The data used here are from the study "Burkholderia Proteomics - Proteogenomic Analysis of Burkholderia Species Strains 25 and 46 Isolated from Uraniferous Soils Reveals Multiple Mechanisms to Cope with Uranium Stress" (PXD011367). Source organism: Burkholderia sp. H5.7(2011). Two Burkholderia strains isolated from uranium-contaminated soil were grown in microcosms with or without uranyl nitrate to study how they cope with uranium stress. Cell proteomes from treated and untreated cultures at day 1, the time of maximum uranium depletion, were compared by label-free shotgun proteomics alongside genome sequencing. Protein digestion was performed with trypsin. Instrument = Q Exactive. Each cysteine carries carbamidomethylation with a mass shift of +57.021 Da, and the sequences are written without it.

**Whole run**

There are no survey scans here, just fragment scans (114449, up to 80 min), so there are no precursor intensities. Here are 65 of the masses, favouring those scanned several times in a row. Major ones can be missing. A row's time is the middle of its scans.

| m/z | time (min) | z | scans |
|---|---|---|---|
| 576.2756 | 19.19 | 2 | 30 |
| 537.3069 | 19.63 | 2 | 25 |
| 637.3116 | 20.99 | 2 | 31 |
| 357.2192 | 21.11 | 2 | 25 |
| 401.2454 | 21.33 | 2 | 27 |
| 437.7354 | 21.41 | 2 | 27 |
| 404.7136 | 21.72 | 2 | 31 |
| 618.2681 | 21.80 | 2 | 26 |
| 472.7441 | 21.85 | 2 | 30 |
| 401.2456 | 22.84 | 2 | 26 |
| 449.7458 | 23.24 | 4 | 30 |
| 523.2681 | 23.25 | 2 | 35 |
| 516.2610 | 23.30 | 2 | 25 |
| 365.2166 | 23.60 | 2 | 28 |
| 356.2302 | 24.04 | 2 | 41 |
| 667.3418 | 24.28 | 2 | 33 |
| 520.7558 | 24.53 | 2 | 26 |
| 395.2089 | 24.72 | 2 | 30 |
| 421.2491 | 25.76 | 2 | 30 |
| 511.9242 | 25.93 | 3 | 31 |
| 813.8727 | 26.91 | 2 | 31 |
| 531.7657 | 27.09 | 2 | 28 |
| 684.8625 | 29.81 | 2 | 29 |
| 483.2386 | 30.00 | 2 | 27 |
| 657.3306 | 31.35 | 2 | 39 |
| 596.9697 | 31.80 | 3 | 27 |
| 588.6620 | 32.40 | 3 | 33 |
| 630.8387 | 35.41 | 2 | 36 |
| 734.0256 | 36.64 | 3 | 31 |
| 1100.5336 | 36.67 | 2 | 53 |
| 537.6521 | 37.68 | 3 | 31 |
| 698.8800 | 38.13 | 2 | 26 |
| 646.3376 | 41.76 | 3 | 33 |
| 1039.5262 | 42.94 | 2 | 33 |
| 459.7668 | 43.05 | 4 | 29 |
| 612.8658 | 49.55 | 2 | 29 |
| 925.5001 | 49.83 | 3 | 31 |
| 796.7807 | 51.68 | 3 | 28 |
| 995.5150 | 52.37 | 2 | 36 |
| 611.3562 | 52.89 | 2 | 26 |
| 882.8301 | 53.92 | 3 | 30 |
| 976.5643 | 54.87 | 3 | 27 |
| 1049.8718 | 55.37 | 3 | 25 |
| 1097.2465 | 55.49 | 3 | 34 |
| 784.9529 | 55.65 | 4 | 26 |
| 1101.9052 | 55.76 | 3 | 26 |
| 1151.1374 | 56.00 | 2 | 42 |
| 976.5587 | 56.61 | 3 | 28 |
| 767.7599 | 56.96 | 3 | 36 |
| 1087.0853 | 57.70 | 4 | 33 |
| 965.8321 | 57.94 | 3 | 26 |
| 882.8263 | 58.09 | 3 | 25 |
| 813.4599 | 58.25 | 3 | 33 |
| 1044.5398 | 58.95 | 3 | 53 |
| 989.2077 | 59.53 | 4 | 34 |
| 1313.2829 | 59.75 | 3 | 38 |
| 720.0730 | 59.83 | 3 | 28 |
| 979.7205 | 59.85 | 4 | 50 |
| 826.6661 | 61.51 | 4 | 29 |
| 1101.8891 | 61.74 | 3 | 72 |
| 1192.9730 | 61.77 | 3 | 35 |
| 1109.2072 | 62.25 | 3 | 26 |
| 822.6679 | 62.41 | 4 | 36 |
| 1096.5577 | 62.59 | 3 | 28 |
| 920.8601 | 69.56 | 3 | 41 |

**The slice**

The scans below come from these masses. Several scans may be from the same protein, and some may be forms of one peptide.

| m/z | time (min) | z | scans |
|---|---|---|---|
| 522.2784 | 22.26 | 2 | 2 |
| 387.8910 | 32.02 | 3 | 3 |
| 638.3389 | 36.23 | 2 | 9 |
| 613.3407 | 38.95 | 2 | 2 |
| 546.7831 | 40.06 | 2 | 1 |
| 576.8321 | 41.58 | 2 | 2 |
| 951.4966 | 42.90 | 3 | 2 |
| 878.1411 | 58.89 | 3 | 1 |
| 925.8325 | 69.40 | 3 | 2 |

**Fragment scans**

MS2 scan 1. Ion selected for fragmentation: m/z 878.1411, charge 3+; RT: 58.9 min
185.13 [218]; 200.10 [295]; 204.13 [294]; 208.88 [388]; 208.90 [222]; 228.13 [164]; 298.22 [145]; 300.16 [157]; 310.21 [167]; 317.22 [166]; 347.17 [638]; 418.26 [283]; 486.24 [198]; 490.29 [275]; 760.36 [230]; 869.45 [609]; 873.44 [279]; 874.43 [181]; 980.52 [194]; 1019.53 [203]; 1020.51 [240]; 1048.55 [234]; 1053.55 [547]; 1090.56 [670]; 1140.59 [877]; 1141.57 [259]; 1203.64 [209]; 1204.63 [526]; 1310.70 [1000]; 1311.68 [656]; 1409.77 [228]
First choice: no reliable match

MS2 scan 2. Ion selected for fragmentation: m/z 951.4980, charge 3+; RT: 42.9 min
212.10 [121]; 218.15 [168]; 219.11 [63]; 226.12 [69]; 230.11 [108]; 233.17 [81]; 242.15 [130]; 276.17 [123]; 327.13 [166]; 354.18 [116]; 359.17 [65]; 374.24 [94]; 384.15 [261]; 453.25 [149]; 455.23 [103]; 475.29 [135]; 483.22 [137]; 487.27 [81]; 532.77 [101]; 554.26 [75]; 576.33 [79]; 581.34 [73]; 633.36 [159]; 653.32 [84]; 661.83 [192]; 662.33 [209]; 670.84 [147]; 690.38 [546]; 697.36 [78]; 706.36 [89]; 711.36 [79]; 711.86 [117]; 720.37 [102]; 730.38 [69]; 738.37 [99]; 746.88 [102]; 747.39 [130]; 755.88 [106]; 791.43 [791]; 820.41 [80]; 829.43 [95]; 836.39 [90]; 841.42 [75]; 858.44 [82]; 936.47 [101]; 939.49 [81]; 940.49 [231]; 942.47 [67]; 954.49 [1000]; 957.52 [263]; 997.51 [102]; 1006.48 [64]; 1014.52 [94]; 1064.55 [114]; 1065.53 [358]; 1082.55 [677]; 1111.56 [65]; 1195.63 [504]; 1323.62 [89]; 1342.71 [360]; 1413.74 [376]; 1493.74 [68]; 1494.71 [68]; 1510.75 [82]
First choice: QAFK[+43.0058]PQTLGPNDVAFLQYTGGTTGVAK
Conf.: 50%
Interpreted peaks: 212.10 = int. PN | 218.15 = y2 | 219.11 = int. AF | 226.12 = int. PQ | 230.11 = int. QT | 242.15 = int. LQ | 327.13 = int. PND | 374.24 = y4 | 384.15 = int. GPND | 475.29 = y5 | 487.27 = int. AFK[+43.0058]P | 532.77 = y11-18^2 | 576.33 = y6 | 633.36 = y7 | 661.83 = b12-18^2 | 662.33 = b12-17^2 | 670.84 = b12^2 | 690.38 = y8 | 711.36 = b13-18^2 | 711.86 = b13-17^2 | 720.37 = b13^2 | 746.88 = b14-18^2 | 747.39 = b14-18^2 isotope | 755.88 = b14^2 | 791.43 = y9 | 829.43 = b15^2 | 936.47 = y10-18 | 940.49 = b8-17 | 954.49 = y10 | 957.52 = b8 | 997.51 = b9-17 | 1064.55 = y11-18 | 1065.53 = y11-17 | 1082.55 = y11 | 1195.63 = y12 | 1323.62 = b12-17 | 1342.71 = y13 | 1413.74 = y14 | 1493.74 = b14-17

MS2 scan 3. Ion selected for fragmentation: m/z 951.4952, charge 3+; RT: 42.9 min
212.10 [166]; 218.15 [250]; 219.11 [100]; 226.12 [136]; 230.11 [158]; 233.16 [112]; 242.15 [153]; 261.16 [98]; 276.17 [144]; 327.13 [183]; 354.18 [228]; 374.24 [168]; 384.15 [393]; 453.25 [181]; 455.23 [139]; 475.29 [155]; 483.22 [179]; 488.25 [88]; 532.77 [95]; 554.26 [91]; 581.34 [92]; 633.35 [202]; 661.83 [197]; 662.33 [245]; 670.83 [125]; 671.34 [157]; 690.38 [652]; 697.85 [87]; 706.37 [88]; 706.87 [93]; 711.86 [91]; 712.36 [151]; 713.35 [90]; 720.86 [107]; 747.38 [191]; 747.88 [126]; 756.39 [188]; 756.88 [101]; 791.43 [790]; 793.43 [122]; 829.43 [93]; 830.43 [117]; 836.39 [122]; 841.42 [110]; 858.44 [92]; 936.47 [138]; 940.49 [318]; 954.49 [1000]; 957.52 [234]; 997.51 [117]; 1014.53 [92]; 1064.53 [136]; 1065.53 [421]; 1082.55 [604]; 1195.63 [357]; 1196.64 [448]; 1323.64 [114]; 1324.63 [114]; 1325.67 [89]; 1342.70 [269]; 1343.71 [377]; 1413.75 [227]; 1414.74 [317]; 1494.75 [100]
First choice: QAFK[+43.0058]PQTLGPNDVAFLQYTGGTTGVAK
Conf.: 60%
Other possibilities: [+43.0058]-QAFKPQTLGPNDVAFLQYTGGTTGVAK (10%)
The site of the modification is ambiguous.
Interpreted peaks (best match): 212.10 = int. PN | 218.15 = y2 | 219.11 = int. AF | 226.12 = int. PQ | 230.11 = int. QT | 233.16 = int. FL-28 | 242.15 = int. LQ | 261.16 = int. FL | 327.13 = int. PND | 374.24 = y4 | 384.15 = int. GPND | 475.29 = y5 | 532.77 = y11-18^2 | 633.35 = y7 | 661.83 = b12-18^2 | 662.33 = b12-17^2 | 670.83 = b12^2 | 671.34 = b12^2 isotope | 690.38 = y8 | 711.86 = b13-17^2 | 712.36 = b13-17^2 isotope | 747.38 = b14-17^2 | 791.43 = y9 | 829.43 = b15^2 | 936.47 = y10-18 | 940.49 = b8-17 | 954.49 = y10 | 957.52 = b8 | 997.51 = b9-17 | 1014.53 = b9 | 1064.53 = y11-18 | 1065.53 = y11-17 | 1082.55 = y11 | 1195.63 = y12 | 1196.64 = y12 isotope | 1323.64 = b12-17 | 1325.67 = y13-17 | 1342.70 = y13 | 1343.71 = y13 isotope | 1413.75 = y14 | 1414.74 = y14 isotope

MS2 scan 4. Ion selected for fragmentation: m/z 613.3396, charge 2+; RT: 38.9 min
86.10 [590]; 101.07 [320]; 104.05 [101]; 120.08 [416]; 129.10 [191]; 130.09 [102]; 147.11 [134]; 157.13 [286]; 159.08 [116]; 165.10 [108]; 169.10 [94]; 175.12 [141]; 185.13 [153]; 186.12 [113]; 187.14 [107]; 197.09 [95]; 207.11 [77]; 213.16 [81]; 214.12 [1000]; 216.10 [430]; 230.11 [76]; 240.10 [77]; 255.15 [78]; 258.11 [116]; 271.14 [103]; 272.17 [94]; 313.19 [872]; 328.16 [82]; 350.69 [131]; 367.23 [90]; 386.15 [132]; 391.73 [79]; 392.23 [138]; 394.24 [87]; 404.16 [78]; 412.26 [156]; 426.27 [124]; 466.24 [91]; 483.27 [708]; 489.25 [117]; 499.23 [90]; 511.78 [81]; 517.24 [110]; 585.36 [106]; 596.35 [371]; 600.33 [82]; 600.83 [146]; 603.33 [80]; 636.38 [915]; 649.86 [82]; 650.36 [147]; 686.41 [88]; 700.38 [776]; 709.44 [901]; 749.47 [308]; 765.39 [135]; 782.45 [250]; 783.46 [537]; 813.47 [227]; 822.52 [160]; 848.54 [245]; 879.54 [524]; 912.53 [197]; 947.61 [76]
First choice: TGGMGILIPNPR
Conf.: 99%
Interpreted peaks: 86.10 = immonium L/I | 104.05 = immonium M | 159.08 = b2 | 175.12 = y1 | 216.10 = b3 | 255.15 = y2-17 | 272.17 = y2 | 386.15 = b5-18 | 404.16 = b5 | 466.24 = y4-17 | 483.27 = y4 | 489.25 = a6 | 499.23 = b6-18 | 517.24 = b6 | 596.35 = y5 | 709.44 = y6 | 822.52 = y7 | 879.54 = y8

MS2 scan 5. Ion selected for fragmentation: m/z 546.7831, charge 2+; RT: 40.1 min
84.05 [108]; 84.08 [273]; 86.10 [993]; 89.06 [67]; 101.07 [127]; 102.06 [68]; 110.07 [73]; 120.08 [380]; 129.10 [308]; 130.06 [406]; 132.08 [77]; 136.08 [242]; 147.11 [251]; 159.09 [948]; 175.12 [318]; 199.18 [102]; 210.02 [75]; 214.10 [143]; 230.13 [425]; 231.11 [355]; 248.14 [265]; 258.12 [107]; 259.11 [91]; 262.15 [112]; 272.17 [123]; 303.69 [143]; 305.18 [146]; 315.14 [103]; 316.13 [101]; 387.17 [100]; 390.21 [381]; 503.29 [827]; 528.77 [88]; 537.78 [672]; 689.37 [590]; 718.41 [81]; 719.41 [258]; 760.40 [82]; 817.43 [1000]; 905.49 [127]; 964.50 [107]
First choice: QFGAWLQSR
Conf.: 99%
Interpreted peaks: 84.05 = immonium Q-17 | 86.10 = immonium L/I | 101.07 = a1 | 120.08 = immonium F | 159.09 = immonium W | 175.12 = y1 | 248.14 = a2 | 258.12 = b2-18 | 259.11 = b2-17 | 262.15 = y2 | 315.14 = b3-18 | 316.13 = b3-17 | 387.17 = b4-17 | 390.21 = y3 | 503.29 = y4 | 537.78 = precursor-18^2 | 689.37 = y5 | 760.40 = y6 | 817.43 = y7 | 964.50 = y8

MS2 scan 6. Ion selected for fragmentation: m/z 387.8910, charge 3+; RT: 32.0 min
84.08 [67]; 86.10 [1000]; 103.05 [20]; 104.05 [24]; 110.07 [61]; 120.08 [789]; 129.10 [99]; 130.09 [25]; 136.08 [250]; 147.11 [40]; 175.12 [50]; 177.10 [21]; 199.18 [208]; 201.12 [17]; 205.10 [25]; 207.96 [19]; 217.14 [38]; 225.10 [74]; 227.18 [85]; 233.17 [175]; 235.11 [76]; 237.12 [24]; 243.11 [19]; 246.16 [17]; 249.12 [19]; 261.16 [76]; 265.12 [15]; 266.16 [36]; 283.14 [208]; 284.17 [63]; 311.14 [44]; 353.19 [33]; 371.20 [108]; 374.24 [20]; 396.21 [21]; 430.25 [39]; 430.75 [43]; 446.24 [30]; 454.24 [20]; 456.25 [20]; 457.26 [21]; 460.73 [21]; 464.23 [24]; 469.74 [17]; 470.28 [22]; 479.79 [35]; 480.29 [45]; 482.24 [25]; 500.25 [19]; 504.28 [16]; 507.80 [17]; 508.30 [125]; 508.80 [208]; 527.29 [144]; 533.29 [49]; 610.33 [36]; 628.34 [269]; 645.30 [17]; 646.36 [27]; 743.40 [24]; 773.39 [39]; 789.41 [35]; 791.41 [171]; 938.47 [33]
First choice: no confident match
Several fragments fit a peptide of similar m/z: ILFYTGVSHK, charge 3, m/z 388.89; its peaks: 147.11 = y1 | 227.18 = b2 | 284.17 = y2 | 371.20 = y3 | 374.24 = b3 | 527.29 = y5 | 628.34 = y6 | 791.41 = y7 | 938.47 = y8

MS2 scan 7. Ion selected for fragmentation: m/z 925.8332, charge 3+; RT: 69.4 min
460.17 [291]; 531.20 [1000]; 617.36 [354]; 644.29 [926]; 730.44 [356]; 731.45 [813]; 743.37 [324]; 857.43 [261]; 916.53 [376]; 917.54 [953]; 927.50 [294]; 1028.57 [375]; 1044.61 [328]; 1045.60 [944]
First choice: DSGAEAIVILENFATTLQAVIANTSVK
Conf.: 60%
Interpreted peaks: 460.17 = b5 | 531.20 = b6 | 644.29 = b7 | 743.37 = b8

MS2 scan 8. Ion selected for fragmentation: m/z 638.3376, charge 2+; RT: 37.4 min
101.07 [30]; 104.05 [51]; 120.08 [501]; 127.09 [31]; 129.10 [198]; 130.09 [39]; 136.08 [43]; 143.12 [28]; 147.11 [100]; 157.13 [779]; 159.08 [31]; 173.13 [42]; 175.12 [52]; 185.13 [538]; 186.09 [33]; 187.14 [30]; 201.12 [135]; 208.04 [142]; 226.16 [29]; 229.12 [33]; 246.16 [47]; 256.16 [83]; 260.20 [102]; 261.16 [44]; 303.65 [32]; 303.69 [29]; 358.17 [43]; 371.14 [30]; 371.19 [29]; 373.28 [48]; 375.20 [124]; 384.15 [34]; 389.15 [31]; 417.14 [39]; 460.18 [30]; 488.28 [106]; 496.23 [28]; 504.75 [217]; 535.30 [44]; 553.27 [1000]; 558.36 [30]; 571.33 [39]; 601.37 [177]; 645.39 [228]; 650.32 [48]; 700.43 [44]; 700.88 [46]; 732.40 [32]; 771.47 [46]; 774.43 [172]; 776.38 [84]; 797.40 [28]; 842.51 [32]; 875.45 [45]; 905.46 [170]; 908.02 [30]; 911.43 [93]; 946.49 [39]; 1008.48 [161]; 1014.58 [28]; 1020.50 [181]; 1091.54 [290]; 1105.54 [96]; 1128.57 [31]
First choice: ALADMESGQILK
Conf.: 99%
Interpreted peaks: 101.07 = immonium Q | 104.05 = immonium M | 129.10 = y1-18 | 130.09 = y1-17 | 147.11 = y1 | 157.13 = a2 | 185.13 = b2 | 256.16 = b3 | 260.20 = y2 | 371.19 = b4 | 373.28 = y3 | 558.36 = y5 | 645.39 = y6 | 774.43 = y7 | 1020.50 = y9 | 1091.54 = y10
Probably co-isolated: FDGNAAVLLNNK, charge 2, m/z 638.34; its peaks: 261.16 = y2 | 375.20 = y3 | 488.28 = y4 | 601.37 = y5 | 771.47 = y7 | 842.51 = y8

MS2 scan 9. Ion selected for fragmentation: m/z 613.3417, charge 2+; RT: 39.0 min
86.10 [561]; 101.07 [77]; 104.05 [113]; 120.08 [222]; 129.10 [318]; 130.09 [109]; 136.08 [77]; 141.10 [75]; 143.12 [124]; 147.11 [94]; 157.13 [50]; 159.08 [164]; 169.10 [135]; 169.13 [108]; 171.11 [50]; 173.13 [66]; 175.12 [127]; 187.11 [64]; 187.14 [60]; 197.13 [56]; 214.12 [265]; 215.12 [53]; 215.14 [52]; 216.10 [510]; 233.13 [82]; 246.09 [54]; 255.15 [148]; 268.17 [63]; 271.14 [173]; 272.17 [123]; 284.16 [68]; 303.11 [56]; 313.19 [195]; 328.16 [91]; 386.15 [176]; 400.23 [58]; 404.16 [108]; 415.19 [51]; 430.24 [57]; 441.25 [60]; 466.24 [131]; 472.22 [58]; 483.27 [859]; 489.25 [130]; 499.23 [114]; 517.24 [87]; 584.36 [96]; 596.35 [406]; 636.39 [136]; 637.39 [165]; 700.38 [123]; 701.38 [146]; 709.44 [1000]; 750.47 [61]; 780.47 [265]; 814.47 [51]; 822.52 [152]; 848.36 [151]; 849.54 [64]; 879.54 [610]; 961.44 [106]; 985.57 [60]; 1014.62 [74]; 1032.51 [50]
The same precursor as scan 4 and at about the same time. Recurring here: that scan's b6, y1, y2, y4, y5, y6, y7 and y8.
First choice: TGGMGILIPNPR
Conf.: 99%
Interpreted peaks: 86.10 = immonium L/I | 104.05 = immonium M | 143.12 = int. GI-28 | 159.08 = b2 | 171.11 = int. GI | 175.12 = y1 | 216.10 = b3 | 246.09 = int. GGM | 255.15 = y2-17 | 272.17 = y2 | 303.11 = int. GGMG | 386.15 = b5-18 | 404.16 = b5 | 466.24 = y4-17 | 483.27 = y4 | 489.25 = a6 | 499.23 = b6-18 | 517.24 = b6 | 596.35 = y5 | 709.44 = y6 | 822.52 = y7 | 879.54 = y8

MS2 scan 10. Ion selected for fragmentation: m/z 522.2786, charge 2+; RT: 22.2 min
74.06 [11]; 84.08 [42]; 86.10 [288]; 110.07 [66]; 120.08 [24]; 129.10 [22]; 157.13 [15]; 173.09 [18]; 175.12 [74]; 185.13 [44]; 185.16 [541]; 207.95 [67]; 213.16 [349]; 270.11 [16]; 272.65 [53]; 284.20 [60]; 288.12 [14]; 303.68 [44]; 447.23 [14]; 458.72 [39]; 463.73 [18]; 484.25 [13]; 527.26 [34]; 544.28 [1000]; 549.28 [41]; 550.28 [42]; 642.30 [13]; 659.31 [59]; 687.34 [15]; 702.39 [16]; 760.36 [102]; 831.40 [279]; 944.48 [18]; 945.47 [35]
First choice: VLATDPGSQR
Conf.: 99%
Interpreted peaks: 74.06 = immonium T | 86.10 = immonium L/I | 157.13 = int. LA-28 | 173.09 = int. AT | 175.12 = y1 | 185.13 = int. LA | 185.16 = a2 | 213.16 = b2 | 270.11 = int. DPG | 272.65 = y5^2 | 284.20 = b3 | 288.12 = int. ATD | 447.23 = y4 | 463.73 = y9-18^2 | 527.26 = y5-17 | 544.28 = y5 | 659.31 = y6 | 760.36 = y7 | 831.40 = y8 | 944.48 = y9

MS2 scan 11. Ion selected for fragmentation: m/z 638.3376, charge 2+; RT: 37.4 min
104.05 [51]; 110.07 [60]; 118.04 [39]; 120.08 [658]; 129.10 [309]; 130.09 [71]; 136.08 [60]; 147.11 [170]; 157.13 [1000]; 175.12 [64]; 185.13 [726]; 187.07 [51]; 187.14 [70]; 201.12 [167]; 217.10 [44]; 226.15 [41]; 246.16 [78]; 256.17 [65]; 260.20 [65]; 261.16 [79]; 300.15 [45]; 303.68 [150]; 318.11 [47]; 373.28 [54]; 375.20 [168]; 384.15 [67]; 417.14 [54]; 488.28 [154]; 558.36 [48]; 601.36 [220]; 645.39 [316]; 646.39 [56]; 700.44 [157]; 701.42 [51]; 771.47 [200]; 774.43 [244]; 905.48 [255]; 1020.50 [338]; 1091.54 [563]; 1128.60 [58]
Same precursor as scan 8 and at about the same time. The peaks in common include scan 8's y1, y2, y3, y5, y6, y7, y9 and y10.
First choice: ALADMESGQILK
Conf.: 99%
Interpreted peaks: 104.05 = immonium M | 129.10 = y1-18 | 130.09 = y1-17 | 147.11 = y1 | 157.13 = a2 | 185.13 = b2 | 187.07 = int. AD | 256.17 = b3 | 260.20 = y2 | 300.15 = int. LAD | 318.11 = int. ADM | 373.28 = y3 | 558.36 = y5 | 645.39 = y6 | 774.43 = y7 | 905.48 = y8 | 1020.50 = y9 | 1091.54 = y10
Probably co-isolated: FDGNAAVLLNNK, charge 2, m/z 638.34; its peaks: 261.16 = y2 | 375.20 = y3 | 488.28 = y4 | 601.36 = y5 | 700.44 = y6 | 771.47 = y7 | 1128.60 = y11

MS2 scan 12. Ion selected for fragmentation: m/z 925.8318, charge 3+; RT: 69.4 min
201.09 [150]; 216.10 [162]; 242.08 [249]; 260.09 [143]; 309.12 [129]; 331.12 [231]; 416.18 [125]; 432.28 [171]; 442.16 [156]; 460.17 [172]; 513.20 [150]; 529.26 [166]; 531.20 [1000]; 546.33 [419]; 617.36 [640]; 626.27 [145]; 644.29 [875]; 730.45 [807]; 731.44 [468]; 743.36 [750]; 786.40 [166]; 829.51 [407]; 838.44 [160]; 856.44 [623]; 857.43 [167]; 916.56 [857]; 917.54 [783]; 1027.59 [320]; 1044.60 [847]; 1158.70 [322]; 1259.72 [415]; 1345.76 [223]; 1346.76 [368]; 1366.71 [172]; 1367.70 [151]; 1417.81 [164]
First choice: DSGAEAIVILENFATTLQAVIANTSVK
Conf.: 90%
Interpreted peaks: 216.10 = int. SGA | 242.08 = b3-18 | 260.09 = b3 | 331.12 = b4 | 442.16 = b5-18 | 460.17 = b5 | 513.20 = b6-18 | 531.20 = b6 | 626.27 = b7-18 | 644.29 = b7 | 743.36 = b8 | 838.44 = b9-18 | 856.44 = b9 | 1345.76 = y13

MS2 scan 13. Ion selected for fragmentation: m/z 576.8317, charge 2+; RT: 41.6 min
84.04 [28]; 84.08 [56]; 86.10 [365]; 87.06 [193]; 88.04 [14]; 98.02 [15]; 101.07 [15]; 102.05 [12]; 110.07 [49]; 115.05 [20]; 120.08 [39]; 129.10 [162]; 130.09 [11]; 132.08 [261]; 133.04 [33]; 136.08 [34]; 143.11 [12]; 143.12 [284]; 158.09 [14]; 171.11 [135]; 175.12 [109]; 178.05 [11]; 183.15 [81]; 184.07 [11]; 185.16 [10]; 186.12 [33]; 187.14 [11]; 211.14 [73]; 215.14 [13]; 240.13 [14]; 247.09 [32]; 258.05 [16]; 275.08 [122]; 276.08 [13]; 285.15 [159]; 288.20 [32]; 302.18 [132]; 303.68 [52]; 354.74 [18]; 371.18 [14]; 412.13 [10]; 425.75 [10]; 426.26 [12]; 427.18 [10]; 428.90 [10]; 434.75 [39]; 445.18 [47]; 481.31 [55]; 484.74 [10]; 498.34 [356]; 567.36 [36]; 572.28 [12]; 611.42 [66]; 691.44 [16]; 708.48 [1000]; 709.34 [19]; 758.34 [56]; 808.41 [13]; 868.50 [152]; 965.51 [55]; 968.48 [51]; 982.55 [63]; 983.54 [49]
First choice: GLNCPLPILR
Conf.: 99%
Interpreted peaks: 86.10 = immonium L/I | 87.06 = immonium N | 133.04 = immonium C(cam) | 143.12 = a2 | 158.09 = y1-17 | 171.11 = b2 | 175.12 = y1 | 183.15 = int. PL-28 | 211.14 = int. PL | 247.09 = int. NC-28 | 275.08 = int. NC | 285.15 = b3 | 288.20 = y2 | 354.74 = y6^2 | 427.18 = b4-18 | 434.75 = y7^2 | 445.18 = b4 | 481.31 = y4-17 | 498.34 = y4 | 611.42 = y5 | 691.44 = y6-17 | 708.48 = y6 | 868.50 = y7 | 965.51 = y8-17 | 982.55 = y8

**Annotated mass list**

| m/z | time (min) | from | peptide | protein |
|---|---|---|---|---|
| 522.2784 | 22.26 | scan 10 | VLATDPGSQR | tusA |
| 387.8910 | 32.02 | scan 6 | unknown | - |
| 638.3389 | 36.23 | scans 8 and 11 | ALADMESGQILK | tusA |
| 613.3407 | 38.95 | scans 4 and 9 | TGGMGILIPNPR | Long-chain-fatty-acid--CoA ligase (A0AB74DB94) |
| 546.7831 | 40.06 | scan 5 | QFGAWLQSR | Long-chain-fatty-acid--CoA ligase (A0AB74DB94) |
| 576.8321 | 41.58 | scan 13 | GLNCPLPILR | tusA |
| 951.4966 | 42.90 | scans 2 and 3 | QAFK[+43.0058]PQTLGPNDVAFLQYTGGTTGVAK (uncertain) | Long-chain-fatty-acid--CoA ligase (A0AB74DB94), if the peptide is right |
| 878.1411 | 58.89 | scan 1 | unknown | - |
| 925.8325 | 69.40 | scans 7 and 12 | DSGAEAIVILENFATTLQAVIANTSVK | Long-chain-fatty-acid--CoA ligase (A0AB74DB94) |

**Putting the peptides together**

- Scans 4, 5, 9 and 12: 3 peptides of Long-chain-fatty-acid--CoA ligase (DF015_14610, A0AB74DB94, Burkholderia ubonensis). These scans cover residues 60-68, 118-144 and 277-288 of its 557 residues. Scans 2, 3 and 7 may belong here too.
- Scans 8, 10, 11 and 13: 3 peptides of Response regulator SirA (tusA, A0A081VDH0, Burkholderia cepacia). These scans cover residues 11-20 and 24-45 of its 75 residues.